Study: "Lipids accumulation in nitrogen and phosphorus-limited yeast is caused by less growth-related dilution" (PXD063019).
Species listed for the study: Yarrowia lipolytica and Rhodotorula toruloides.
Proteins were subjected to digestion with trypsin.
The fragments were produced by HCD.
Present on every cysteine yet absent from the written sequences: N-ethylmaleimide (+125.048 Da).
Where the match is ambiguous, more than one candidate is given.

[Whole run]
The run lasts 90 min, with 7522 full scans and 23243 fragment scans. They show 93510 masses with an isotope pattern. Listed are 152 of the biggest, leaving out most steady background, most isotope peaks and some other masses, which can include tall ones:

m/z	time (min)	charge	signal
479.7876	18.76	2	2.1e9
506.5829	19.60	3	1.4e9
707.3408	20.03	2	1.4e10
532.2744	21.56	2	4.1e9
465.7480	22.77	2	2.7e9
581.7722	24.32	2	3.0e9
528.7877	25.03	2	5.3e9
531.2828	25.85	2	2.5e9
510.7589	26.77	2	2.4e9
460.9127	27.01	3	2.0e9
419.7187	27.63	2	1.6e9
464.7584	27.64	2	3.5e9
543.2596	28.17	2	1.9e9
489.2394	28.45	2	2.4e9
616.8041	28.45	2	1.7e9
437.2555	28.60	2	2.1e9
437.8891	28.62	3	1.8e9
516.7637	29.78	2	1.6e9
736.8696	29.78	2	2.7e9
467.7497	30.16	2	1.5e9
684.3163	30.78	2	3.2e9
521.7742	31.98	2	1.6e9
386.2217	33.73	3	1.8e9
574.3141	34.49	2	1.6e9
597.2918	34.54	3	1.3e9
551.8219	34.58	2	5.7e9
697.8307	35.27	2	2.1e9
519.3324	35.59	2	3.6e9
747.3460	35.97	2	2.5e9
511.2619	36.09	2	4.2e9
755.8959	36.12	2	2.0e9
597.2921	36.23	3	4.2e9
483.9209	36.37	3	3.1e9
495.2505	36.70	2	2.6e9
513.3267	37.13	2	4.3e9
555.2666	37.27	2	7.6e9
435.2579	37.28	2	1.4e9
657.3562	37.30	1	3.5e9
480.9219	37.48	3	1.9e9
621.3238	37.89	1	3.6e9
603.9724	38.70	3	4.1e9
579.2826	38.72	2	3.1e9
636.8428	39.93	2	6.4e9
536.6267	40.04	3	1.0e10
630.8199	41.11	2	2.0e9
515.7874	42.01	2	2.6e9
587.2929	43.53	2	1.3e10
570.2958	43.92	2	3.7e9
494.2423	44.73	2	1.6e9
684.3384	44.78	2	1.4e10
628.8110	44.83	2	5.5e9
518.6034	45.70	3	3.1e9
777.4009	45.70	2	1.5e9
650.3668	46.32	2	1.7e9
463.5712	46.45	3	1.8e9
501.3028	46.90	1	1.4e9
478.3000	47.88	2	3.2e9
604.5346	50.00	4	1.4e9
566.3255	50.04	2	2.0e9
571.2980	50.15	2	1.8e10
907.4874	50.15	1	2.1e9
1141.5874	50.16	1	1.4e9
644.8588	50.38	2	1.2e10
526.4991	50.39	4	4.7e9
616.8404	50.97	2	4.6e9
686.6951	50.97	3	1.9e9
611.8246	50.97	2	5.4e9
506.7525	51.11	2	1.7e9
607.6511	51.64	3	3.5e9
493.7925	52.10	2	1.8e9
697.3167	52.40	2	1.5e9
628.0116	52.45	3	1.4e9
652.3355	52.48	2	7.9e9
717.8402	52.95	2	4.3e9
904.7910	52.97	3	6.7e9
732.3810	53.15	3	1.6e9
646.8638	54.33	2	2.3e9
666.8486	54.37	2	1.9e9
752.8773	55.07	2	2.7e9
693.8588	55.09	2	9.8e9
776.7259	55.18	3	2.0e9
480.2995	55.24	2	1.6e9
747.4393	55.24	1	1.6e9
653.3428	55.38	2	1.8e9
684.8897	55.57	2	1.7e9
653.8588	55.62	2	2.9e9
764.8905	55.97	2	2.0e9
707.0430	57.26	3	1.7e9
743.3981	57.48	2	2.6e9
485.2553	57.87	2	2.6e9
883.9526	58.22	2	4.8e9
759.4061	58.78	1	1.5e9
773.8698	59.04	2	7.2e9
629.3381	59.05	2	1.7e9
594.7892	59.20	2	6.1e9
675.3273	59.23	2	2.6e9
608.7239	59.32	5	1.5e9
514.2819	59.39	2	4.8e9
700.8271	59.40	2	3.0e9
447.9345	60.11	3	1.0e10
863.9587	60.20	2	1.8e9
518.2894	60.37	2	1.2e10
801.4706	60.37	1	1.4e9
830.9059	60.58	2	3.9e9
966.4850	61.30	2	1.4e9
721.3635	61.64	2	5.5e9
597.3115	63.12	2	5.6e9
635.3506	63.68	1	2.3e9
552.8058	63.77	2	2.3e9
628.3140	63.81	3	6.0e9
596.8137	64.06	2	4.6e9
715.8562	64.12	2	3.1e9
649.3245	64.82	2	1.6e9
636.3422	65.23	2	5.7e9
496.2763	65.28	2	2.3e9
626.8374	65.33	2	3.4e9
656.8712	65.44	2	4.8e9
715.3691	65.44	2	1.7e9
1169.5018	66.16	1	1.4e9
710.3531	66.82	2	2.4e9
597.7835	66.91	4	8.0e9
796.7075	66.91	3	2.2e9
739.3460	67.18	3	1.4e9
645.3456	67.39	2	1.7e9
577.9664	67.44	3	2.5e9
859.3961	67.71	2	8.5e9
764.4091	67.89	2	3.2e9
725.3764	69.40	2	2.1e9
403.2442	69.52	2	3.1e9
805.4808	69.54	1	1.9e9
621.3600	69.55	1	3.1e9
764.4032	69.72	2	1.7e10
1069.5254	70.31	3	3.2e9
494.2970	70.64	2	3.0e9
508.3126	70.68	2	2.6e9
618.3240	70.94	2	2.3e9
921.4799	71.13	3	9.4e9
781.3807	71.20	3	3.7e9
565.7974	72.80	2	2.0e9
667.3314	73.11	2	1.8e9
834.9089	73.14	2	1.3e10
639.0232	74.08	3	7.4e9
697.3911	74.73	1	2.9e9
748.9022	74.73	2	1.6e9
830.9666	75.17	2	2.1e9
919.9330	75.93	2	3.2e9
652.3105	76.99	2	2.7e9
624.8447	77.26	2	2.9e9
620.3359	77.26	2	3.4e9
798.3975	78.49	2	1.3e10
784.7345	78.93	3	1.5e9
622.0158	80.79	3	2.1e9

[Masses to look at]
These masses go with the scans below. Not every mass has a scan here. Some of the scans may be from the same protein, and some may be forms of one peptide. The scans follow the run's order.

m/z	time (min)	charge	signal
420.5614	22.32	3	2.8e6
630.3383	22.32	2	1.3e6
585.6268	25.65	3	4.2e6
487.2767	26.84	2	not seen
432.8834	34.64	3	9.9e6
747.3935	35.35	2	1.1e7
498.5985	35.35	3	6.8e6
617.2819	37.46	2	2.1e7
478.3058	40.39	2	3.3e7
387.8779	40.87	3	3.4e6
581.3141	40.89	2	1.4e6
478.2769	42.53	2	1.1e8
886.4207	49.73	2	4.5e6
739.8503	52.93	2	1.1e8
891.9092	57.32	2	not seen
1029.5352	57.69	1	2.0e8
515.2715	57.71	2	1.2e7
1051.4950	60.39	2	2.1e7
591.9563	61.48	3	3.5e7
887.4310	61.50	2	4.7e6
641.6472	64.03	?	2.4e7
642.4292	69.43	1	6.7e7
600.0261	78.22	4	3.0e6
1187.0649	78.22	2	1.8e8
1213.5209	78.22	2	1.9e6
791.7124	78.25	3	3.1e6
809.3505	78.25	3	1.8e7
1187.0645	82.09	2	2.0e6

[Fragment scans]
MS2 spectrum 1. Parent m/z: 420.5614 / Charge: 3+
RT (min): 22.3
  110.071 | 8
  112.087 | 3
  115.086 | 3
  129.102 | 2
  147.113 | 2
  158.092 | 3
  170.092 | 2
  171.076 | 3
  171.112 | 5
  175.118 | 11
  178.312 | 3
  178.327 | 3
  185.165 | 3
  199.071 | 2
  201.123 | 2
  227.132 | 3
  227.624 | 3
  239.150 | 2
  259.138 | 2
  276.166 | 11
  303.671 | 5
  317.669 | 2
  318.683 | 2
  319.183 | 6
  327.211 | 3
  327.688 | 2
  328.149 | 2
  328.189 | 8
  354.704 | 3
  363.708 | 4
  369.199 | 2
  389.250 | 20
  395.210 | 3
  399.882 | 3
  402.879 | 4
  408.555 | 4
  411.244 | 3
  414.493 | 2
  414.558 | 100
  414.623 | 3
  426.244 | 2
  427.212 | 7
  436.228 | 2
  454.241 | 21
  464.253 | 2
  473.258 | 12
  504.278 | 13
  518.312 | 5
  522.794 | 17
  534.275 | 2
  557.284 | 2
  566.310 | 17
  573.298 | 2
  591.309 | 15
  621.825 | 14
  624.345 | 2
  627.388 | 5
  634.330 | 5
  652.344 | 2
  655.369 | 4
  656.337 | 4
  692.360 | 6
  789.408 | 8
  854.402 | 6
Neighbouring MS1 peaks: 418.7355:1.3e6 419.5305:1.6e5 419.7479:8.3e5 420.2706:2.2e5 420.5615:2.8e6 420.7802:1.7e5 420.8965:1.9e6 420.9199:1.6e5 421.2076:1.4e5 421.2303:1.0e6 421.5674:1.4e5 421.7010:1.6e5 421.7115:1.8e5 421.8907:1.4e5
Sequence: QSVRPTSDLTR [confident, 99%]
Source protein: 60S ribosomal protein L8 (RHTO0S_09e06436g, A0A061B9L5)
Peak identities:
y1 +R: 175.118
y2 +T: 276.166
y3 +L: 389.250
y4 +D: 504.278
y5 +S: 591.309
y6 +T: 692.360
y7 +P: 789.408
y7^2: 395.210
y8^2 +R: 473.258
y9^2 +V: 522.794
y10^2 +S: 566.310
y1-17: 158.092
y2-17: 259.138
y5-18: 573.298
y8-18^2: 464.253
b2-17: 199.071
b4-17: 454.241
b4-18^2: 227.132
b4-17^2: 227.624
b6-17: 652.344
b8-17: 854.402
b8-18^2: 427.212
b10-18^2: 534.275
precursor-18^3: 414.558
immonium R-17: 112.087

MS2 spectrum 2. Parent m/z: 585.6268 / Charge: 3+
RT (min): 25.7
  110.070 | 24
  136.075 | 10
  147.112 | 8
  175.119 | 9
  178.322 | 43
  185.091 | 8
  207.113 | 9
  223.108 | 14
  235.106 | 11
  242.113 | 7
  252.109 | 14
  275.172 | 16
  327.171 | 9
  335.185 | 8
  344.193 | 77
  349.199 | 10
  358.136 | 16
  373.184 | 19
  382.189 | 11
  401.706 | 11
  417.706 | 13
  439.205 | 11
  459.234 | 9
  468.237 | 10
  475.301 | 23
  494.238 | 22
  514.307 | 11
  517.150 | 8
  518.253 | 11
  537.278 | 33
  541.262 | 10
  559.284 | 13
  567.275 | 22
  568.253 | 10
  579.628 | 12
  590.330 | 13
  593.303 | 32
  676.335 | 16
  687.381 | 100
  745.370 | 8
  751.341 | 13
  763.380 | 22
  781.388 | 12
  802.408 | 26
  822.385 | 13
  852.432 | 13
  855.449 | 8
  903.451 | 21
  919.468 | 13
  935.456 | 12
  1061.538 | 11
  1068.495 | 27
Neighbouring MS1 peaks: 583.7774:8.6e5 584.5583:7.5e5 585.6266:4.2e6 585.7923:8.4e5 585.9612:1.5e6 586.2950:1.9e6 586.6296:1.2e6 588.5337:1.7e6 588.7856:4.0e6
Sequence: HNLEVTSATDPDTARK [confident, 99%]
Source protein: BY PROTMAP: gi|472585678|gb|EMS23229.1| GDP-fucose protein O-fucosyltransferase family protein [Rhodosporidium toruloides NP11] gi|647400635|emb|CDR46295.1| RHTO0S12e02520g1_1 [Rhodosporidium torul... (FGENESH: predicted gene_14.161, A0A0K3CQJ8)
Peak identities:
y1 +K: 147.112
y4 +TAR: 475.301
y5 +D: 590.330
y6 +P: 687.381
y6^2: 344.193
y7 +D: 802.408
y7^2: 401.706
y8 +T: 903.451
y10 +SA: 1061.538
b2 +HN: 252.109
b4 +LE: 494.238
b5 +V: 593.303
b7 +TS: 781.388
b8 +A: 852.432
b10 +TD: 1068.495
y6-18^2: 335.185
b6-18: 676.335
b7-18: 763.380
b7-18^2: 382.189
b8-18^2: 417.706
b9-18: 935.456
b9-18^2: 468.237
precursor-18^3: 579.628
immonium H: 110.070

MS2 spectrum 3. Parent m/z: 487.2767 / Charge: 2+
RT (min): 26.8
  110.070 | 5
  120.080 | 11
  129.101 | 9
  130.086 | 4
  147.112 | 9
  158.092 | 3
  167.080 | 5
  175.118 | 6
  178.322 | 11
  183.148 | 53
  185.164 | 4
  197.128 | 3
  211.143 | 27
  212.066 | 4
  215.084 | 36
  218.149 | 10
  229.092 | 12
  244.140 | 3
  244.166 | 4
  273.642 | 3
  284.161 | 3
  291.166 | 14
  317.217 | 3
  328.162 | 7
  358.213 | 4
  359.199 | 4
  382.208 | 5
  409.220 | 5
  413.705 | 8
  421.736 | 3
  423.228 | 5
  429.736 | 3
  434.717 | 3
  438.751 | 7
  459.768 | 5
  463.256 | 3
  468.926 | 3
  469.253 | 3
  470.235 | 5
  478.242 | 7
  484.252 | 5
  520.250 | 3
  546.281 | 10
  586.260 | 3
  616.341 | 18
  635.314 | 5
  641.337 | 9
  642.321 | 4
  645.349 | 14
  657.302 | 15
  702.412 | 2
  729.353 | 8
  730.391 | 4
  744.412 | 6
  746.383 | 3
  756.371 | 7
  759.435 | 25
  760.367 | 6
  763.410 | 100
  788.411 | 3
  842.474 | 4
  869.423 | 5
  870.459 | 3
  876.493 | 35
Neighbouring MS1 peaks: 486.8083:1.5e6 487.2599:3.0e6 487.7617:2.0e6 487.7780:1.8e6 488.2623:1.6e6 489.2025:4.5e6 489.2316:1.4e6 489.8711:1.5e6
Sequence: PLFESRPK [fairly confident, 95%]
Source protein: 60S ribosomal protein L8 (RHTO0S_09e06436g, A0A061B9L5)
Peak identities:
y1 +K: 147.112
y2 +P: 244.166
y5 +ESR: 616.341
y6 +F: 763.410
y6^2: 382.208
y7 +L: 876.493
y7^2: 438.751
b2 +PL: 211.143
b3 +F: 358.213
b6 +ESR: 730.391
y1-18: 129.101
y1-17: 130.086
y6-17: 746.383
a2: 183.148
int(SR): 244.140
int(ESRP): 470.235
int(FESR): 520.250
immonium F: 120.080

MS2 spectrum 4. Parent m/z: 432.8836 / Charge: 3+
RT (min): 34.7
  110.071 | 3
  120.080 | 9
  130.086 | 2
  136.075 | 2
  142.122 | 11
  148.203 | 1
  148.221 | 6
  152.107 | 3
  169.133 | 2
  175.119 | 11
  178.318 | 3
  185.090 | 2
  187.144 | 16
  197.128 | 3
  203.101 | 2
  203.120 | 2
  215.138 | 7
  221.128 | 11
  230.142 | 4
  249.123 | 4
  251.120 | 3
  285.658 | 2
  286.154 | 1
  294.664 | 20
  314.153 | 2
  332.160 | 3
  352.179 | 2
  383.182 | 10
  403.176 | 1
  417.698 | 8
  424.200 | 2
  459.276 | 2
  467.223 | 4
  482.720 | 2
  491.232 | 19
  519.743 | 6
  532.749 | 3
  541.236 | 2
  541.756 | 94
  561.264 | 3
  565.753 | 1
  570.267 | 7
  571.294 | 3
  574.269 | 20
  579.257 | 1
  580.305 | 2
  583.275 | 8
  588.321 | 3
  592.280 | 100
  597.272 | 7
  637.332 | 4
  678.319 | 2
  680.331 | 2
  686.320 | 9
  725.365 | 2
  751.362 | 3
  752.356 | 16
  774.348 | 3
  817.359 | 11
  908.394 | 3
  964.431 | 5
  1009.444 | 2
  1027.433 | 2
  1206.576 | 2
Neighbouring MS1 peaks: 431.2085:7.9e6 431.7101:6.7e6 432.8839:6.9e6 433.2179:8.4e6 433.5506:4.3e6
Sequence: ITTFMDEQRR [confident, 99%]
Source protein: BY PROTMAP: gi|472585678|gb|EMS23229.1| GDP-fucose protein O-fucosyltransferase family protein [Rhodosporidium toruloides NP11] gi|647400635|emb|CDR46295.1| RHTO0S12e02520g1_1 [Rhodosporidium torul... (FGENESH: predicted gene_14.161, A0A0K3CQJ8)
Peak identities:
y1 +R: 175.119
y3 +QR: 459.276
y3^2: 230.142
y4 +E: 588.321
y4^2: 294.664
y5^2 +D: 352.179
y6^2 +M: 417.698
y7^2 +F: 491.232
y8^2 +T: 541.756
y9^2 +T: 592.280
b2 +IT: 215.138
y4-17: 571.294
y4-18^2: 285.658
y4-17^2: 286.154
y5-17: 686.320
y6-17: 817.359
y7-17: 964.431
y7-17^2: 482.720
y8-18^2: 532.749
y9-18^2: 583.275
b2-18: 197.128
a2: 187.144
int(TT-18): 185.090
int(TT): 203.101
int(TF-28): 221.128
int(TF): 249.123
immonium F: 120.080

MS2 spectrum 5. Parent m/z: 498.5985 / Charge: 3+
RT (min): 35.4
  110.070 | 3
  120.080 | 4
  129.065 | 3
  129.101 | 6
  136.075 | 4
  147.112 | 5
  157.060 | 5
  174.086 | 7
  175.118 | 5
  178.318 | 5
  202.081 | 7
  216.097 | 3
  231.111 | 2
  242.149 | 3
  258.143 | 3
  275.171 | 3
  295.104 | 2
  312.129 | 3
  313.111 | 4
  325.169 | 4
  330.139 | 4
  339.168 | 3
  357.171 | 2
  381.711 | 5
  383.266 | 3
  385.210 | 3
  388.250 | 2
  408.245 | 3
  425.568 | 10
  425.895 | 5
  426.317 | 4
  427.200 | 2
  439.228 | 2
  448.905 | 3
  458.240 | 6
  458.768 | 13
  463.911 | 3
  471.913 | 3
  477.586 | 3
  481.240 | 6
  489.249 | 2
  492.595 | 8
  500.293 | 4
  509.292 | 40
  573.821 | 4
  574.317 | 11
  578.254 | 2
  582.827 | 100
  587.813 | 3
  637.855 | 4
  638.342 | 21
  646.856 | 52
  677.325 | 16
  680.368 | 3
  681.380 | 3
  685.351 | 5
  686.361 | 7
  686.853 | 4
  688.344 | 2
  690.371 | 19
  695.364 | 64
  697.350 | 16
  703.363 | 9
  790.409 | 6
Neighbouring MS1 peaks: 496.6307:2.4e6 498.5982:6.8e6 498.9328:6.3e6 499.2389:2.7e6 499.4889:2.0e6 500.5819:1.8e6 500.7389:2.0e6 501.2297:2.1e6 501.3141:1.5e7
Sequence: NSQFTTQVISGRR [confident, 99%]
Source protein: BY PROTMAP: gi|472585678|gb|EMS23229.1| GDP-fucose protein O-fucosyltransferase family protein [Rhodosporidium toruloides NP11] gi|647400635|emb|CDR46295.1| RHTO0S12e02520g1_1 [Rhodosporidium torul... (FGENESH: predicted gene_14.161, A0A0K3CQJ8)
Peak identities:
y1 +R: 175.118
y7^2: 408.245
y8^2 +T: 458.768
y9^2 +T: 509.292
y10^2 +F: 582.827
y11^2 +Q: 646.856
y12^2 +S: 690.371
b2 +NS: 202.081
b3 +Q: 330.139
b5 +FT: 578.254
y10-18^2: 573.821
y10-17^2: 574.317
y11-18^2: 637.855
y11-17^2: 638.342
b3-18: 312.129
b3-17: 313.111
a2: 174.086
precursor-18^3: 492.595
int(SQ): 216.097
int(ISG): 258.143
immonium F: 120.080

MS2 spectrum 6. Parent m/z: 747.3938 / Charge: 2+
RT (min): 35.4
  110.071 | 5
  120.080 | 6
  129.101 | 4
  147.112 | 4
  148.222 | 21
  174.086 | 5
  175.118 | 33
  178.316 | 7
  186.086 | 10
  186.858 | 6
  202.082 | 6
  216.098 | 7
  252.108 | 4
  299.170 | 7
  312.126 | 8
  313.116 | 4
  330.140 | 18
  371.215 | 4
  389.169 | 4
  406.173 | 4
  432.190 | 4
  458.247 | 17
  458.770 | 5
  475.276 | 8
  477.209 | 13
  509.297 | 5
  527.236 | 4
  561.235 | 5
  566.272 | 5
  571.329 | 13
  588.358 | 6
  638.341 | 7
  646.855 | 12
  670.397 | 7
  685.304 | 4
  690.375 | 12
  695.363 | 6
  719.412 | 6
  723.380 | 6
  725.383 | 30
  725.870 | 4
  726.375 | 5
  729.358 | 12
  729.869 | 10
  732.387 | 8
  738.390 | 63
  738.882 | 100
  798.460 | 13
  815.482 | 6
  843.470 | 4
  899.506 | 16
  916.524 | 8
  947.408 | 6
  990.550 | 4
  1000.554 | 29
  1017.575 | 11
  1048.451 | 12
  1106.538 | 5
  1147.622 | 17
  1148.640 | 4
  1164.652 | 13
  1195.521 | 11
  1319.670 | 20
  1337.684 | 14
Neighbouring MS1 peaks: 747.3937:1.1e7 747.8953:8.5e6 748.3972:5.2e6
The same neutral mass as scan 5, in a different charge state and at about the same time. The peaks in common include that scan's b2, b3, y1, y8^2, y9^2, y11^2 and y12^2.
Sequence: NSQFTTQVISGRR [confident, 99%]
Source protein: BY PROTMAP: gi|472585678|gb|EMS23229.1| GDP-fucose protein O-fucosyltransferase family protein [Rhodosporidium toruloides NP11] gi|647400635|emb|CDR46295.1| RHTO0S12e02520g1_1 [Rhodosporidium torul... (FGENESH: predicted gene_14.161, A0A0K3CQJ8)
Peak identities:
y1 +R: 175.118
y4 +SGR: 475.276
y5 +I: 588.358
y7 +QV: 815.482
y8 +T: 916.524
y8^2: 458.770
y9 +T: 1017.575
y9^2: 509.297
y10 +F: 1164.652
y11^2 +Q: 646.855
y12^2 +S: 690.375
b2 +NS: 202.082
b3 +Q: 330.140
b4 +F: 477.209
b10: 1106.538
b12 +GR: 1319.670
y3-17: 371.215
y4-17: 458.247
y5-17: 571.329
y6-17: 670.397
y7-17: 798.460
y8-17: 899.506
y9-17: 1000.554
y10-17: 1147.622
y11-17^2: 638.341
b3-18: 312.126
b3-17: 313.116
b5-17: 561.235
a2: 174.086
precursor-18^2: 738.390
precursor-17^2: 738.882
int(SQ): 216.098
immonium F: 120.080

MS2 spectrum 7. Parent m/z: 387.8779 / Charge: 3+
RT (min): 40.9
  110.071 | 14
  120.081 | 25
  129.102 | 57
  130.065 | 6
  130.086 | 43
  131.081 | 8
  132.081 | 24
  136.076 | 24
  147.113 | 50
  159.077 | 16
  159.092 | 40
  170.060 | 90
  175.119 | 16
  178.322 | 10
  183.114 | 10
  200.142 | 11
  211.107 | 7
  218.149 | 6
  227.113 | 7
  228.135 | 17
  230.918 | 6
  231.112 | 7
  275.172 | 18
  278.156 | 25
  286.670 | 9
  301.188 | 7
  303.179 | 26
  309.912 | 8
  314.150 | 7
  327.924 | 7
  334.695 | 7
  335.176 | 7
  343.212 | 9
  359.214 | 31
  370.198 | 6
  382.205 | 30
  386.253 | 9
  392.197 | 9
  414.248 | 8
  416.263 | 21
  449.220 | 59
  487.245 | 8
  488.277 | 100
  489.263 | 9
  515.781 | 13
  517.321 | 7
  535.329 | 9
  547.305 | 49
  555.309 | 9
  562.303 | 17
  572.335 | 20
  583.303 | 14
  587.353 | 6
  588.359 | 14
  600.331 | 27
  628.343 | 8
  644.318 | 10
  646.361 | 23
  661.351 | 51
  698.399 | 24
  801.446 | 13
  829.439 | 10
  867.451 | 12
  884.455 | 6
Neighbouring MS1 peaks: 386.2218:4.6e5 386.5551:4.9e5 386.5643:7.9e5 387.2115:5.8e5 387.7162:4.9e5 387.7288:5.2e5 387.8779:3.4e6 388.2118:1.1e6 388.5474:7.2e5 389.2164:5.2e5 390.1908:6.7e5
Sequence: WSRGILGGGMK [confident, 99%]
Source protein: Amino acid transporter transmembrane domain-containing protein (FGENESH: predicted gene_4.82, A0A0K3CD17)
Peak identities:
y1 +K: 147.113
y2 +M: 278.156
y3 +G: 335.176
y4 +G: 392.197
y5 +G: 449.220
y6 +L: 562.303
y10^2: 488.277
b4: 487.245
b5 +I: 600.331
y1-18: 129.102
y1-17: 130.086
b5-17: 583.303
b9-17: 867.451
a5: 572.335
precursor-17^3: 382.205
int(LGG): 228.135
int(SRGI): 414.248
immonium W: 159.092

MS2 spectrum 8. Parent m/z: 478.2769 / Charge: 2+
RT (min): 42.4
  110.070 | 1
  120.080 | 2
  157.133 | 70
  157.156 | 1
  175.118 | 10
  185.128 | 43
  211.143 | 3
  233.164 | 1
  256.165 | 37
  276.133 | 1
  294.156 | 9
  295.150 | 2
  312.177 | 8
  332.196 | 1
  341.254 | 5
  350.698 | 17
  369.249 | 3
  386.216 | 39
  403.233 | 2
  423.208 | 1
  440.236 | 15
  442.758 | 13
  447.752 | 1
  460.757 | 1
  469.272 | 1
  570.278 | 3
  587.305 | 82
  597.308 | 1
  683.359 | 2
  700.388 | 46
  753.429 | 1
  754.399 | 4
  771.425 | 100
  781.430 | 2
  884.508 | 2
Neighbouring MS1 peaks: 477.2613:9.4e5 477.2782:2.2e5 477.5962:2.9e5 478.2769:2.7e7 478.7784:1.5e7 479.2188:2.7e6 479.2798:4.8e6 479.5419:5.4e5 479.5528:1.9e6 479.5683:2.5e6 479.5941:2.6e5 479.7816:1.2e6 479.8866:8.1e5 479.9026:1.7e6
Sequence: ALAIFQHR [confident, 99%]
Source protein: BY PROTMAP: gi|342321232|gb|EGU13166.1| ADP/ATP carrier receptor [Rhodotorula glutinis ATCC 204091] (FGENESH: predicted gene_9.508, A0A0K3CQ54)
Peak identities:
y1 +R: 175.118
y2 +H: 312.177
y3 +Q: 440.236
y4 +F: 587.305
y4^2: 294.156
y5 +I: 700.388
y5^2: 350.698
y6 +A: 771.425
y6^2: 386.216
y7 +L: 884.508
y7^2: 442.758
b2 +AL: 185.128
b3 +A: 256.165
b4 +I: 369.249
b7 +FQH: 781.430
y2-17: 295.150
y3-17: 423.208
y4-17: 570.278
y5-17: 683.359
y6-17: 754.399
a2: 157.133
a4: 341.254
precursor-18^2: 469.272
int(FQ): 276.133
int(AIF): 332.196
immonium H: 110.070
immonium F: 120.080

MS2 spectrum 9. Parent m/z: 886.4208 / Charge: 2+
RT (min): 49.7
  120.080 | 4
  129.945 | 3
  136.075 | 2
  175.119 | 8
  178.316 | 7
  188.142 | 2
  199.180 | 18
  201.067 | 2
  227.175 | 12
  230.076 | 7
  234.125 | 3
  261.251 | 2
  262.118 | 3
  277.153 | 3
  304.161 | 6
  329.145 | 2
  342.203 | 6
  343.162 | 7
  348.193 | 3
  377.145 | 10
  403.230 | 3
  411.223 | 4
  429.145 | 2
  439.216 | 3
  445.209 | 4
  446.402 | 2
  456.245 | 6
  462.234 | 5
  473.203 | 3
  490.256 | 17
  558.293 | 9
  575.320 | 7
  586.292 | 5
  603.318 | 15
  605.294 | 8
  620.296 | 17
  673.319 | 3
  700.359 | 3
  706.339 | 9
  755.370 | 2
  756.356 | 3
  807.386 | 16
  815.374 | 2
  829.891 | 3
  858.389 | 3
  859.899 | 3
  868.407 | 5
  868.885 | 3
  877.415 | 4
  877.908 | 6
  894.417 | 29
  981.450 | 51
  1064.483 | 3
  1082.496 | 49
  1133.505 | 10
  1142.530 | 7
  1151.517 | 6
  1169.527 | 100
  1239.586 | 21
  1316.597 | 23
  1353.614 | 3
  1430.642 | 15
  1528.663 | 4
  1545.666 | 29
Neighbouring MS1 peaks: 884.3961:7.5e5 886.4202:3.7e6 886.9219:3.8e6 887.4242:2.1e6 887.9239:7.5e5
Sequence: ILDNFSTSSTTDSVER [confident, 99%]
Source protein: BY PROTMAP: gi|342321232|gb|EGU13166.1| ADP/ATP carrier receptor [Rhodotorula glutinis ATCC 204091] (FGENESH: predicted gene_9.508, A0A0K3CQ54)
Peak identities:
y1 +R: 175.119
y2 +E: 304.161
y3 +V: 403.230
y5 +DS: 605.294
y6 +T: 706.339
y7 +T: 807.386
y8 +S: 894.417
y9 +S: 981.450
y10 +T: 1082.496
y11 +S: 1169.527
y12 +F: 1316.597
y13 +N: 1430.642
y14 +D: 1545.666
b2 +IL: 227.175
b3 +D: 342.203
b4 +N: 456.245
b5 +F: 603.318
y10-18: 1064.483
y11-18: 1151.517
b4-17: 439.216
b5-17: 586.292
b6-17: 673.319
a2: 199.180
a5: 575.320
precursor-18^2: 877.415
precursor-17^2: 877.908
int(DN): 230.076
int(NF-28): 234.125
int(NF): 262.118
int(LDN): 343.162
int(DNF): 377.145
immonium F: 120.080

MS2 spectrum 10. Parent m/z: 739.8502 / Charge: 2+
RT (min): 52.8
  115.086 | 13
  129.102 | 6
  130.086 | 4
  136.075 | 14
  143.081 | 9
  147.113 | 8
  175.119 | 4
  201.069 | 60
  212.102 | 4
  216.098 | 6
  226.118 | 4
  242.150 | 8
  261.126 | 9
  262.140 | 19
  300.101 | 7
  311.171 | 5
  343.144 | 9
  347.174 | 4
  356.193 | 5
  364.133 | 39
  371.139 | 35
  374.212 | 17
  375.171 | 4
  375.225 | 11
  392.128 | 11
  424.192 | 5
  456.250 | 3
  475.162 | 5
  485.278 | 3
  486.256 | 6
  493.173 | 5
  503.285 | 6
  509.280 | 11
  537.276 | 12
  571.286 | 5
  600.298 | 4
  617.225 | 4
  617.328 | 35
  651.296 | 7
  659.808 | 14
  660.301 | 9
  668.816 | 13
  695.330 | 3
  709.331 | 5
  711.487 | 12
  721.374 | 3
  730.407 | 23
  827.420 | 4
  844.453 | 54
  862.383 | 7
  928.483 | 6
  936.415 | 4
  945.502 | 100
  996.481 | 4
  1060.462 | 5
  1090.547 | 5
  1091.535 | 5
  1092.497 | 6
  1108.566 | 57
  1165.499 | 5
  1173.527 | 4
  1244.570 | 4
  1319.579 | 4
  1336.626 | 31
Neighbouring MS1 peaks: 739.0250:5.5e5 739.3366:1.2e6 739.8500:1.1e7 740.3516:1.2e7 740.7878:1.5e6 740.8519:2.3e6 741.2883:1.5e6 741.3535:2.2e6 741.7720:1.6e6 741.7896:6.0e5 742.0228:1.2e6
Sequence: AACYTNLNQLDK [confident, 99%]
Source protein: BY PROTMAP: gi|342321232|gb|EGU13166.1| ADP/ATP carrier receptor [Rhodotorula glutinis ATCC 204091] (FGENESH: predicted gene_9.508, A0A0K3CQ54)
Peak identities:
y1 +K: 147.113
y2 +D: 262.140
y3 +L: 375.225
y4 +Q: 503.285
y5 +N: 617.328
y6 +L: 730.407
y7 +N: 844.453
y8 +T: 945.502
y9 +Y: 1108.566
y10 +C: 1336.626
y10^2: 668.816
b2 +AA: 143.081
b3 +C: 371.139
b7: 862.383
y1-18: 129.102
y1-17: 130.086
y4-18: 485.278
y4-17: 486.256
y5-17: 600.298
y7-17: 827.420
y8-17: 928.483
y9-18: 1090.547
y9-17: 1091.535
y10-18^2: 659.808
y10-17^2: 660.301
y11-18^2: 695.330
a2: 115.086
a3: 343.144
int(TN): 216.098
int(QL): 242.150
int(AC): 300.101
int(LNQ): 356.193
int(CY-28): 364.133
int(CY): 392.128
int(CYT-18): 475.162
int(CYT): 493.173
immonium Y: 136.075

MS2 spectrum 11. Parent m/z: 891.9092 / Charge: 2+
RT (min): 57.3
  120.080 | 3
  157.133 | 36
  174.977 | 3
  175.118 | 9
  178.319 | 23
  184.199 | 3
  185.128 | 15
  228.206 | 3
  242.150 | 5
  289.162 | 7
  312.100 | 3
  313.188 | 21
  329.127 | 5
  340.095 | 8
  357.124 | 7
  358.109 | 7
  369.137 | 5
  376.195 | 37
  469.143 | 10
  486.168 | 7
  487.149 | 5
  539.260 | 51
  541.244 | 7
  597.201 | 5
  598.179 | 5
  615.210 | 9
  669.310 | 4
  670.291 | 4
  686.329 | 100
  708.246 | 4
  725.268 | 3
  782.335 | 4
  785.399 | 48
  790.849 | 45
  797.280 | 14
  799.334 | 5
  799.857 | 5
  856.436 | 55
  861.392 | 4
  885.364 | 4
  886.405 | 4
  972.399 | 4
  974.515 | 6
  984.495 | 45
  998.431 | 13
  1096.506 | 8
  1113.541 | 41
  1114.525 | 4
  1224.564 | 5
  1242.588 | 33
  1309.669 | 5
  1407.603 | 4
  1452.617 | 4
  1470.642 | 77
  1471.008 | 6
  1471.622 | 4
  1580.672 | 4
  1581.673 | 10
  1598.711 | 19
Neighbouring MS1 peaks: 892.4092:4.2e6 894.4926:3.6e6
Sequence: AIQCEEQAVFYSNR [confident, 99%]
Source protein: BY PROTMAP: gi|342321232|gb|EGU13166.1| ADP/ATP carrier receptor [Rhodotorula glutinis ATCC 204091] (FGENESH: predicted gene_9.508, A0A0K3CQ54)
Peak identities:
y1 +R: 175.118
y2 +N: 289.162
y3 +S: 376.195
y4 +Y: 539.260
y5 +F: 686.329
y6 +V: 785.399
y7 +A: 856.436
y8 +Q: 984.495
y9 +E: 1113.541
y10 +E: 1242.588
y11 +C: 1470.642
y12 +Q: 1598.711
y12^2: 799.857
b2 +AI: 185.128
b3 +Q: 313.188
b4 +C: 541.244
b5 +E: 670.291
b6 +E: 799.334
b8 +QA: 998.431
y5-17: 669.310
y9-17: 1096.506
y10-18: 1224.564
y11-18: 1452.617
y12-18: 1580.672
y12-17: 1581.673
y12-18^2: 790.849
a2: 157.133
int(IQ): 242.150
int(QC-28): 329.127
int(CE-18): 340.095
int(QC): 357.124
int(CE): 358.109
int(CEE-18): 469.143
int(QCE): 486.168
int(CEE): 487.149
int(QCEE): 615.210
immonium F: 120.080

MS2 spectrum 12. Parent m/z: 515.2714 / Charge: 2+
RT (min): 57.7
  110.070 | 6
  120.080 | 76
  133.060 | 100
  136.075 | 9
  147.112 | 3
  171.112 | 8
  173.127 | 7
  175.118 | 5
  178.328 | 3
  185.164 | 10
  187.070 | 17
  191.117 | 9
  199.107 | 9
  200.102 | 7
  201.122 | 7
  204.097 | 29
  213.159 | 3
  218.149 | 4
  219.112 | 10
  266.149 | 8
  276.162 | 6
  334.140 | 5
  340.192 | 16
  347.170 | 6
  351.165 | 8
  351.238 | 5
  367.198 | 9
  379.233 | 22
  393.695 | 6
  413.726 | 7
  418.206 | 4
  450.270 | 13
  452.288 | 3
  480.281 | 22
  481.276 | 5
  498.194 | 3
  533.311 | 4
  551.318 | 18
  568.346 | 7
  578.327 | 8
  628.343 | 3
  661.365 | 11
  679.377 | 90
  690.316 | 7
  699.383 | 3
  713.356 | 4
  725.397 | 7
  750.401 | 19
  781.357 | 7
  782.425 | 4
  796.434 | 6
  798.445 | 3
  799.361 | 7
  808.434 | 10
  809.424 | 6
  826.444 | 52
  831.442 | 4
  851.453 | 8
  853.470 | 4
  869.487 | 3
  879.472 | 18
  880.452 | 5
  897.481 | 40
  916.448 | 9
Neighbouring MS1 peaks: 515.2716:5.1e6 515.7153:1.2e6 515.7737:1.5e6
Sequence: TPPAIAQFAN [confident, 98%]
Source protein: 60S ribosomal protein L8 (RHTO0S_09e06436g, A0A061B9L5)
Peak identities:
y1 +N: 133.060
y2 +A: 204.097
y3 +F: 351.165
y8: 831.442
b2 +TP: 199.107
b4 +PA: 367.198
b5 +I: 480.281
b6 +A: 551.318
b7 +Q: 679.377
b8 +F: 826.444
b9 +A: 897.481
y2-17: 187.070
y3-17: 334.140
b6-18: 533.311
b7-18: 661.365
b8-18: 808.434
b8-17: 809.424
b9-18: 879.472
b9-17: 880.452
a2: 171.112
a5: 452.288
a8: 798.445
a9: 869.487
int(FA-28): 191.117
int(AQ): 200.102
int(FA): 219.112
int(PPA): 266.149
int(AQF): 347.170
int(PPAI): 379.233
int(AQFA): 418.206
int(PPAIA): 450.270
int(PAIAQ): 481.276
int(PPAIAQ): 578.327
int(PAIAQF): 628.343
immonium F: 120.080

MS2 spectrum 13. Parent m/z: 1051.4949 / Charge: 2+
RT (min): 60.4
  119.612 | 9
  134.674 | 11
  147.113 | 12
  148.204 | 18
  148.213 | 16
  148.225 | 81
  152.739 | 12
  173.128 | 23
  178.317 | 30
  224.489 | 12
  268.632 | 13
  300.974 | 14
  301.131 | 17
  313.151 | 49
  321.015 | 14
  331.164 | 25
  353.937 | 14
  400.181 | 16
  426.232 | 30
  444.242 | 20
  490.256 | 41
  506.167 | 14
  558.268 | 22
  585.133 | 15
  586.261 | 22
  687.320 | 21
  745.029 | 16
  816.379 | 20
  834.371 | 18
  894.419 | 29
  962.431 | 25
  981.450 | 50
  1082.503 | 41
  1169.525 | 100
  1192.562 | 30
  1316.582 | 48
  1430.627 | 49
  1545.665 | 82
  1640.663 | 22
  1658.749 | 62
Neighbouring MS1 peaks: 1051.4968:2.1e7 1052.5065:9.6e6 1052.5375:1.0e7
Compared with scan 9, the neutral mass is about 330.15 Da heavier. Shared peaks include scan 9's y8, y9, y10, y11, y12, y13 and y14.
Sequence: TASAILDNFSTSSTTDSVER [confident, 99%]
Source protein: BY PROTMAP: gi|342321232|gb|EGU13166.1| ADP/ATP carrier receptor [Rhodotorula glutinis ATCC 204091] (FGENESH: predicted gene_9.508, A0A0K3CQ54)
Peak identities:
y4: 490.256
y8: 894.419
y9 +S: 981.450
y10 +T: 1082.503
y11 +S: 1169.525
y12 +F: 1316.582
y13 +N: 1430.627
y14 +D: 1545.665
y15 +L: 1658.749
b4: 331.164
b5 +I: 444.242
b4-18: 313.151
b5-18: 426.232

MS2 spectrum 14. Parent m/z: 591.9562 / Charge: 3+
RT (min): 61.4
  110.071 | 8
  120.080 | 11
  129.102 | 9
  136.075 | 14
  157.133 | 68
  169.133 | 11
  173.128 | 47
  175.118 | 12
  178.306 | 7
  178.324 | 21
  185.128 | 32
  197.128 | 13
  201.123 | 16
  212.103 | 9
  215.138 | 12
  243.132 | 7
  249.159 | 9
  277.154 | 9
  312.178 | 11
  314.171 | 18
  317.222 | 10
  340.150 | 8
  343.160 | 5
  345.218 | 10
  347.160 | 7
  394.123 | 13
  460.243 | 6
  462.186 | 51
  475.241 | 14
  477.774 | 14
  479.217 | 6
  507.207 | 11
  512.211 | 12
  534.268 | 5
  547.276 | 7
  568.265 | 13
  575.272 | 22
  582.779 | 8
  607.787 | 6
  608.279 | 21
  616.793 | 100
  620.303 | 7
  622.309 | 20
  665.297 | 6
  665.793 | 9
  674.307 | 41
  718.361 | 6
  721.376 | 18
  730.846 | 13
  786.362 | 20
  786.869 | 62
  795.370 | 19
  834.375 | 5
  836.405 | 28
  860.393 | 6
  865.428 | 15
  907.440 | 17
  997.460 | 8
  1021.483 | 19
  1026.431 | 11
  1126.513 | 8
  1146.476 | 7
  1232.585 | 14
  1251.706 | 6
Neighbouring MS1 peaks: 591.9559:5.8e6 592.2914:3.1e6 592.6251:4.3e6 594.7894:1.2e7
Sequence: ALEIDPNNADVFYHR [confident, 99%]
Source protein: BY PROTMAP: gi|342321232|gb|EGU13166.1| ADP/ATP carrier receptor [Rhodotorula glutinis ATCC 204091] (FGENESH: predicted gene_9.508, A0A0K3CQ54)
Peak identities:
y1 +R: 175.118
y2 +H: 312.178
y3 +Y: 475.241
y4 +F: 622.309
y5 +V: 721.376
y6 +D: 836.405
y7 +A: 907.440
y8 +N: 1021.483
y9^2 +N: 568.265
y10 +P: 1232.585
y10^2: 616.793
y11^2 +D: 674.307
y12^2 +I: 730.846
y13^2 +E: 795.370
b2 +AL: 185.128
b3 +E: 314.171
y10-18^2: 607.787
y10-17^2: 608.279
y11-18^2: 665.297
y11-17^2: 665.793
y13-18^2: 786.362
a2: 157.133
int(PN): 212.103
int(LE-28): 215.138
int(LE): 243.132
int(PNNAD): 512.211
immonium H: 110.071
immonium F: 120.080
immonium Y: 136.075

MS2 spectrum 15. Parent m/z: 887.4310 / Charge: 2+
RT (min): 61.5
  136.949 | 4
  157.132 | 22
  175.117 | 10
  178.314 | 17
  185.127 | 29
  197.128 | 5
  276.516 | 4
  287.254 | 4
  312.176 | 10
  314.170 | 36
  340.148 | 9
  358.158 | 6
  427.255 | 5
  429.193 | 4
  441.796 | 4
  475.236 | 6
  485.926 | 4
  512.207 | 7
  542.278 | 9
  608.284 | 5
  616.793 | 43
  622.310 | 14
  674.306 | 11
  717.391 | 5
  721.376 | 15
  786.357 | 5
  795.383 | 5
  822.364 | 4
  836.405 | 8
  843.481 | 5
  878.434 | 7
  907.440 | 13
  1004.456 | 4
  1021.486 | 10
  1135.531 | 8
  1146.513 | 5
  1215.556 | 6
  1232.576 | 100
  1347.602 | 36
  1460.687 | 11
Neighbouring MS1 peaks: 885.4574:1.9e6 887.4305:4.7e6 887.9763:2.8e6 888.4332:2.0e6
The same neutral mass as scan 14, in a different charge state and at about the same time. Recurring here: that scan's y5, y6, y7, y8, y10, y10^2, y11^2 and y13^2.
Sequence: ALEIDPNNADVFYHR [confident, 99%]
Source protein: BY PROTMAP: gi|342321232|gb|EGU13166.1| ADP/ATP carrier receptor [Rhodotorula glutinis ATCC 204091] (FGENESH: predicted gene_9.508, A0A0K3CQ54)
Peak identities:
y1 +R: 175.117
y2 +H: 312.176
y3 +Y: 475.236
y4 +F: 622.310
y5 +V: 721.376
y6 +D: 836.405
y7 +A: 907.440
y8 +N: 1021.486
y9 +N: 1135.531
y10 +P: 1232.576
y10^2: 616.793
y11 +D: 1347.602
y11^2: 674.306
y12 +I: 1460.687
y13^2 +E: 795.383
b2 +AL: 185.127
b3 +E: 314.170
b4 +I: 427.255
b5 +D: 542.278
y8-17: 1004.456
y10-17: 1215.556
y10-17^2: 608.284
y13-18^2: 786.357
a2: 157.132
precursor-18^2: 878.434
int(EID-18): 340.148
int(EID): 358.158
int(PNNAD): 512.207

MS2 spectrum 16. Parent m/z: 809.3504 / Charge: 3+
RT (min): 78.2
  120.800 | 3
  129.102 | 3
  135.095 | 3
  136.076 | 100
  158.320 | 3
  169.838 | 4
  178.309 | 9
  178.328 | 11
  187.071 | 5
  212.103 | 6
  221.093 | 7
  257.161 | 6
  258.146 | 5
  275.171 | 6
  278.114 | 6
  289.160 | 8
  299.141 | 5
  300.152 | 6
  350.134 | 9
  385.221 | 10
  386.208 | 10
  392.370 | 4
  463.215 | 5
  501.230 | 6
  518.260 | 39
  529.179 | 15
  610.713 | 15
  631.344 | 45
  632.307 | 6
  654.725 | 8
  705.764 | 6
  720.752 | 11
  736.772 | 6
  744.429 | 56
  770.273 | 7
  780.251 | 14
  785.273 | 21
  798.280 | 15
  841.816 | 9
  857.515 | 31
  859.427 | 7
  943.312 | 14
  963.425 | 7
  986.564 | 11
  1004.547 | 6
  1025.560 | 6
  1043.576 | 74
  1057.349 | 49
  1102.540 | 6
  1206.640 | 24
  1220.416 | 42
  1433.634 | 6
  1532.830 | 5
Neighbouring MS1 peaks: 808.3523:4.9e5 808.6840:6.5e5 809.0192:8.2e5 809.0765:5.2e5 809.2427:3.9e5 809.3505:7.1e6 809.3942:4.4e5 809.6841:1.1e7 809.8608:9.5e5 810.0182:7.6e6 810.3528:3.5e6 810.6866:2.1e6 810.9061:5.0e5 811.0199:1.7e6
Sequence: NPESAEVYNYYGELLLDQQK plus an iron(III) ion in place of three protons (+52.911 Da), site not determined [fairly confident, 85%]; alternatively another sequence or form [doubtful, 15%]
Source protein: BY PROTMAP: gi|342321232|gb|EGU13166.1| ADP/ATP carrier receptor [Rhodotorula glutinis ATCC 204091] (FGENESH: predicted gene_9.508, A0A0K3CQ54)
Peak identities:
y2 +QK: 275.171
y4 +DQ: 518.260
y5 +L: 631.344
y6 +L: 744.429
y7 +L: 857.515
y8 +E: 986.564
y9 +G: 1043.576
y10 +Y: 1206.640
b2 +NP: 212.103
b7: 780.251
b8 +Y: 943.312
b9 +N: 1057.349
b10 +Y: 1220.416
y1-18: 129.102
y2-18: 257.161
y2-17: 258.146
y3-18: 385.221
y3-17: 386.208
y4-17: 501.230
y9-18: 1025.560
int(GE): 187.071
int(YG): 221.093
int(YN): 278.114
int(YGE): 350.134
immonium Y: 136.076

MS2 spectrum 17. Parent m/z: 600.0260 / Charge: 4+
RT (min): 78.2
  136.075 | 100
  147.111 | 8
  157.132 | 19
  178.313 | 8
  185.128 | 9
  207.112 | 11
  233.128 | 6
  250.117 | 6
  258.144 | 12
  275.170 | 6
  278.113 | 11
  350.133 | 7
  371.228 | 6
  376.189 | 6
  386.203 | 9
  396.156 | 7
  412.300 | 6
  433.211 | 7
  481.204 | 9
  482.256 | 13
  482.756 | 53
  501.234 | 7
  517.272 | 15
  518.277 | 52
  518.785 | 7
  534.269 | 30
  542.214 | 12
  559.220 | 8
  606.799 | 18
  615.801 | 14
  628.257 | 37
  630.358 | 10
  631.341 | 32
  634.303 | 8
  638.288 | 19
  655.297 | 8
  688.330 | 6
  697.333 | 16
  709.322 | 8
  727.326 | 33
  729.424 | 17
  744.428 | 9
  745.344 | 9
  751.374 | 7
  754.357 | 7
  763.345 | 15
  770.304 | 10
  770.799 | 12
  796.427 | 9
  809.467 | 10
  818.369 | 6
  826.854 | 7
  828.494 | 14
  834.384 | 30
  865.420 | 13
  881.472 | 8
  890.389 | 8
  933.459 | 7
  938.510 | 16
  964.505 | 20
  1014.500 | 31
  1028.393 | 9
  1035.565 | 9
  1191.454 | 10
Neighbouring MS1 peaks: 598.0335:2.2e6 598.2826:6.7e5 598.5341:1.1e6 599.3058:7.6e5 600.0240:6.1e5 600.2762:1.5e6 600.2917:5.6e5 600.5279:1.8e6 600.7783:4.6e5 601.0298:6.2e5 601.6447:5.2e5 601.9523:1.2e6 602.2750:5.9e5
Sequence: NPESAEVYNYYGELLLDQQK with an aluminium ion in place of three protons (+23.958 Da) (unlocalised) [fairly confident, 90%]
Source protein: BY PROTMAP: gi|342321232|gb|EGU13166.1| ADP/ATP carrier receptor [Rhodotorula glutinis ATCC 204091] (FGENESH: predicted gene_9.508, A0A0K3CQ54)
Peak identities:
y1 +K: 147.111
y2 +Q: 275.170
y4 +D(al)Q: 542.214
y5 +L: 655.297
y7 +LL: 881.472
y9^2 +GE: 534.269
y10^2 +Y: 615.801
y11^2 +Y: 697.333
y12^2 +N: 754.357
b6: 628.257
b7 +V: 727.326
b8 +Y: 890.389
y2-17: 258.144
y3-17: 386.203
y10-18^2: 606.799
y11-18^2: 688.330
y12-18^2: 745.344
b5-18: 481.204
b7-18: 709.322
int(YGE): 350.133
immonium Y: 136.075

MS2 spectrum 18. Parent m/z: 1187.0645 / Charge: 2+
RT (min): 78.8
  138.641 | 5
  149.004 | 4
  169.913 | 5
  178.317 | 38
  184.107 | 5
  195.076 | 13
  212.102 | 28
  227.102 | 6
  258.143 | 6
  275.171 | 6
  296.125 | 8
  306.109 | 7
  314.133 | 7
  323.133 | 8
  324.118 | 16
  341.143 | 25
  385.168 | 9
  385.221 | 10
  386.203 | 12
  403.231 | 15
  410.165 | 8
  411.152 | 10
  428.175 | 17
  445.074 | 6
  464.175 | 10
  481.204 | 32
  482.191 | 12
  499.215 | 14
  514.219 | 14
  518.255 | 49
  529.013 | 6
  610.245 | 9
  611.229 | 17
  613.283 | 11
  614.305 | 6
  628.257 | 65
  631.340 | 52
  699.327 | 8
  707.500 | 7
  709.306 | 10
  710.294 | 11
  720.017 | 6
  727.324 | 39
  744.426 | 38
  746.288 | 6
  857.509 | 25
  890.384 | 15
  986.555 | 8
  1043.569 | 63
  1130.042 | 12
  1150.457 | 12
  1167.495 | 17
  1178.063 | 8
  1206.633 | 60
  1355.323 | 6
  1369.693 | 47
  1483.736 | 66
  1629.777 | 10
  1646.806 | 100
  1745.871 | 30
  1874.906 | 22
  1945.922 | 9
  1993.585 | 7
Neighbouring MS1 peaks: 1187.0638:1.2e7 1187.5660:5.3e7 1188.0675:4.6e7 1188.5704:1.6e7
Compared with scan 17, this peptide measures about 23.96 Da lighter. The peaks in common include that scan's b6, b7, b8 and y2. Shifted by that mass: that scan's y4 to 518.255, y5 to 631.340, y7 to 857.509.
Sequence: NPESAEVYNYYGELLLDQQK [confident, 99%]
Source protein: BY PROTMAP: gi|342321232|gb|EGU13166.1| ADP/ATP carrier receptor [Rhodotorula glutinis ATCC 204091] (FGENESH: predicted gene_9.508, A0A0K3CQ54)
Peak identities:
y2 +QK: 275.171
y3 +Q: 403.231
y4 +D: 518.255
y5 +L: 631.340
y6 +L: 744.426
y7 +L: 857.509
y8 +E: 986.555
y9 +G: 1043.569
y10 +Y: 1206.633
y11 +Y: 1369.693
y12 +N: 1483.736
y13 +Y: 1646.806
y14 +V: 1745.871
y15 +E: 1874.906
y16 +A: 1945.922
y19^2 +PES: 1130.042
b2 +NP: 212.102
b3 +E: 341.143
b4 +S: 428.175
b5 +A: 499.215
b6 +E: 628.257
b7 +V: 727.324
b8 +Y: 890.384
b10 +NY: 1167.495
y2-17: 258.143
y3-18: 385.221
y3-17: 386.203
y5-17: 614.305
y13-17: 1629.777
b2-17: 195.076
b3-18: 323.133
b3-17: 324.118
b4-18: 410.165
b4-17: 411.152
b5-18: 481.204
b5-17: 482.191
b6-18: 610.245
b6-17: 611.229
b7-18: 709.306
b7-17: 710.294
b10-17: 1150.457
a2: 184.107
a7: 699.327
precursor-18^2: 1178.063
int(PE): 227.102
int(PES-18): 296.125
int(PES): 314.133
int(PESA): 385.168
int(PESAEV): 613.283

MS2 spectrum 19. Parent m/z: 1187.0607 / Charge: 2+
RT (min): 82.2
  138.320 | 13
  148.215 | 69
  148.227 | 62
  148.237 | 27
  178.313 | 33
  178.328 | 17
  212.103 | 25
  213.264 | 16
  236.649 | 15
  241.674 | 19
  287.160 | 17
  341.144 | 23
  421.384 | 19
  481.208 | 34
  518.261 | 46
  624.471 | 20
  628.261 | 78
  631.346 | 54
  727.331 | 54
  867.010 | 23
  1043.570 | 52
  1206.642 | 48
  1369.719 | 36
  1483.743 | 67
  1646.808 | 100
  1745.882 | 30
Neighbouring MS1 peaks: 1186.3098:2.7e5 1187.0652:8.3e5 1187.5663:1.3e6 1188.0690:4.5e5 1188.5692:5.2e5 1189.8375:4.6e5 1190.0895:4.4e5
Same precursor as scan 18, but 3 min later. The peaks in common include scan 18's y4, y5, y9, y10, y11, y12, y13 and y14.
Sequence: NPESAEVYNYYGELLLDQQK [confident, 99%]
Source protein: BY PROTMAP: gi|342321232|gb|EGU13166.1| ADP/ATP carrier receptor [Rhodotorula glutinis ATCC 204091] (FGENESH: predicted gene_9.508, A0A0K3CQ54)
Peak identities:
y4: 518.261
y5 +L: 631.346
y9: 1043.570
y10 +Y: 1206.642
y11 +Y: 1369.719
y12 +N: 1483.743
y13 +Y: 1646.808
y14 +V: 1745.882
b2 +NP: 212.103
b3 +E: 341.144
b6 +SAE: 628.261
b7 +V: 727.331
b5-18: 481.208

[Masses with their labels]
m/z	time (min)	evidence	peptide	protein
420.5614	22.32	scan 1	QSVRPTSDLTR	60S ribosomal protein L8 (A0A061B9L5)
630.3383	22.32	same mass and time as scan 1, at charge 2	QSVRPTSDLTR	60S ribosomal protein L8 (A0A061B9L5)
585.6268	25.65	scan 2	HNLEVTSATDPDTARK	BY PROTMAP: gi|472585678|gb|EMS23229.1| GDP-fucose protein O-fucosyltransferase family protein [Rhodosporidium toruloides NP11] gi|647400635|emb|CDR46295.1| RHTO0S12e02520g1_1 [Rhodosporidium torul... (A0A0K3CQJ8)
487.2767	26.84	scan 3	PLFESRPK	60S ribosomal protein L8 (A0A061B9L5)
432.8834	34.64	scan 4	ITTFMDEQRR	BY PROTMAP: gi|472585678|gb|EMS23229.1| GDP-fucose protein O-fucosyltransferase family protein [Rhodosporidium toruloides NP11] gi|647400635|emb|CDR46295.1| RHTO0S12e02520g1_1 [Rhodosporidium torul... (A0A0K3CQJ8)
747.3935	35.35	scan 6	NSQFTTQVISGRR	BY PROTMAP: gi|472585678|gb|EMS23229.1| GDP-fucose protein O-fucosyltransferase family protein [Rhodosporidium toruloides NP11] gi|647400635|emb|CDR46295.1| RHTO0S12e02520g1_1 [Rhodosporidium torul... (A0A0K3CQJ8)
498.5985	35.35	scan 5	NSQFTTQVISGRR	BY PROTMAP: gi|472585678|gb|EMS23229.1| GDP-fucose protein O-fucosyltransferase family protein [Rhodosporidium toruloides NP11] gi|647400635|emb|CDR46295.1| RHTO0S12e02520g1_1 [Rhodosporidium torul... (A0A0K3CQJ8)
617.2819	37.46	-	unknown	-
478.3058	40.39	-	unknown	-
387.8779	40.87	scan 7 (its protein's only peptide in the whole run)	WSRGILGGGMK	Amino acid transporter transmembrane domain-containing protein (A0A0K3CD17) (rests on one peptide)
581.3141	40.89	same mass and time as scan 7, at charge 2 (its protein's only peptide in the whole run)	WSRGILGGGMK	Amino acid transporter transmembrane domain-containing protein (A0A0K3CD17) (rests on one peptide)
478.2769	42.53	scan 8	ALAIFQHR	BY PROTMAP: gi|342321232|gb|EGU13166.1| ADP/ATP carrier receptor [Rhodotorula glutinis ATCC 204091] (A0A0K3CQ54)
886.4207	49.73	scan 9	ILDNFSTSSTTDSVER	BY PROTMAP: gi|342321232|gb|EGU13166.1| ADP/ATP carrier receptor [Rhodotorula glutinis ATCC 204091] (A0A0K3CQ54)
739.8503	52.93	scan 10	AACYTNLNQLDK	BY PROTMAP: gi|342321232|gb|EGU13166.1| ADP/ATP carrier receptor [Rhodotorula glutinis ATCC 204091] (A0A0K3CQ54)
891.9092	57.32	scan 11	AIQCEEQAVFYSNR	BY PROTMAP: gi|342321232|gb|EGU13166.1| ADP/ATP carrier receptor [Rhodotorula glutinis ATCC 204091] (A0A0K3CQ54)
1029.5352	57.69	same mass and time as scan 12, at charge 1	TPPAIAQFAN	60S ribosomal protein L8 (A0A061B9L5)
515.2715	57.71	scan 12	TPPAIAQFAN	60S ribosomal protein L8 (A0A061B9L5)
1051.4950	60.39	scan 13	TASAILDNFSTSSTTDSVER	BY PROTMAP: gi|342321232|gb|EGU13166.1| ADP/ATP carrier receptor [Rhodotorula glutinis ATCC 204091] (A0A0K3CQ54)
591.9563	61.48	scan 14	ALEIDPNNADVFYHR	BY PROTMAP: gi|342321232|gb|EGU13166.1| ADP/ATP carrier receptor [Rhodotorula glutinis ATCC 204091] (A0A0K3CQ54)
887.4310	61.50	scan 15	ALEIDPNNADVFYHR	BY PROTMAP: gi|342321232|gb|EGU13166.1| ADP/ATP carrier receptor [Rhodotorula glutinis ATCC 204091] (A0A0K3CQ54)
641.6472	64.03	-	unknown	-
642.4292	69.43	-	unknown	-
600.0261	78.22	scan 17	NPESAEVYNYYGELLLDQQK with an aluminium ion in place of three protons (+23.958 Da) (unlocalised)	BY PROTMAP: gi|342321232|gb|EGU13166.1| ADP/ATP carrier receptor [Rhodotorula glutinis ATCC 204091] (A0A0K3CQ54)
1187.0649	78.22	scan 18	NPESAEVYNYYGELLLDQQK	BY PROTMAP: gi|342321232|gb|EGU13166.1| ADP/ATP carrier receptor [Rhodotorula glutinis ATCC 204091] (A0A0K3CQ54)
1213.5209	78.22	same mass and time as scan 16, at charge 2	NPESAEVYNYYGELLLDQQK with an iron(III) ion in place of three protons (+52.911 Da); the site is not settled	BY PROTMAP: gi|342321232|gb|EGU13166.1| ADP/ATP carrier receptor [Rhodotorula glutinis ATCC 204091] (A0A0K3CQ54)
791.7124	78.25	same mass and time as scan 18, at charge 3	NPESAEVYNYYGELLLDQQK	BY PROTMAP: gi|342321232|gb|EGU13166.1| ADP/ATP carrier receptor [Rhodotorula glutinis ATCC 204091] (A0A0K3CQ54)
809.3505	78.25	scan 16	NPESAEVYNYYGELLLDQQK, carrying an iron(III) ion in place of three protons (+52.911 Da) at an undetermined site	BY PROTMAP: gi|342321232|gb|EGU13166.1| ADP/ATP carrier receptor [Rhodotorula glutinis ATCC 204091] (A0A0K3CQ54)
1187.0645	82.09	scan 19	NPESAEVYNYYGELLLDQQK	BY PROTMAP: gi|342321232|gb|EGU13166.1| ADP/ATP carrier receptor [Rhodotorula glutinis ATCC 204091] (A0A0K3CQ54)

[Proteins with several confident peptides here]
- Scans 1, 3 and 12: 3 peptides of 60S ribosomal protein L8 (RHTO0S_09e06436g, A0A061B9L5). These scans cover residues 23-30, 36-46 and 69-78 of its 262 residues.
- Scans 2, 4, 5 and 6: 3 peptides of BY PROTMAP: gi|472585678|gb|EMS23229.1| GDP-fucose protein O-fucosyltransferase family protein [Rhodosporidium toruloides NP11] gi|647400635|emb|CDR46295.1| RHTO0S12e02520g1_1 [Rhodosporidium torul... (FGENESH: predicted gene_14.161, A0A0K3CQJ8). These scans cover residues 224-239, 566-575 and 630-642 of its 675 residues.
- Scans 8, 9, 10, 11, 13, 14, 15, 16, 17, 18 and 19: 7 peptides of BY PROTMAP: gi|342321232|gb|EGU13166.1| ADP/ATP carrier receptor [Rhodotorula glutinis ATCC 204091] (FGENESH: predicted gene_9.508, A0A0K3CQ54). These scans cover residues 143-168, 211-230, 377-391, 449-468 and 498-505 of its 837 residues.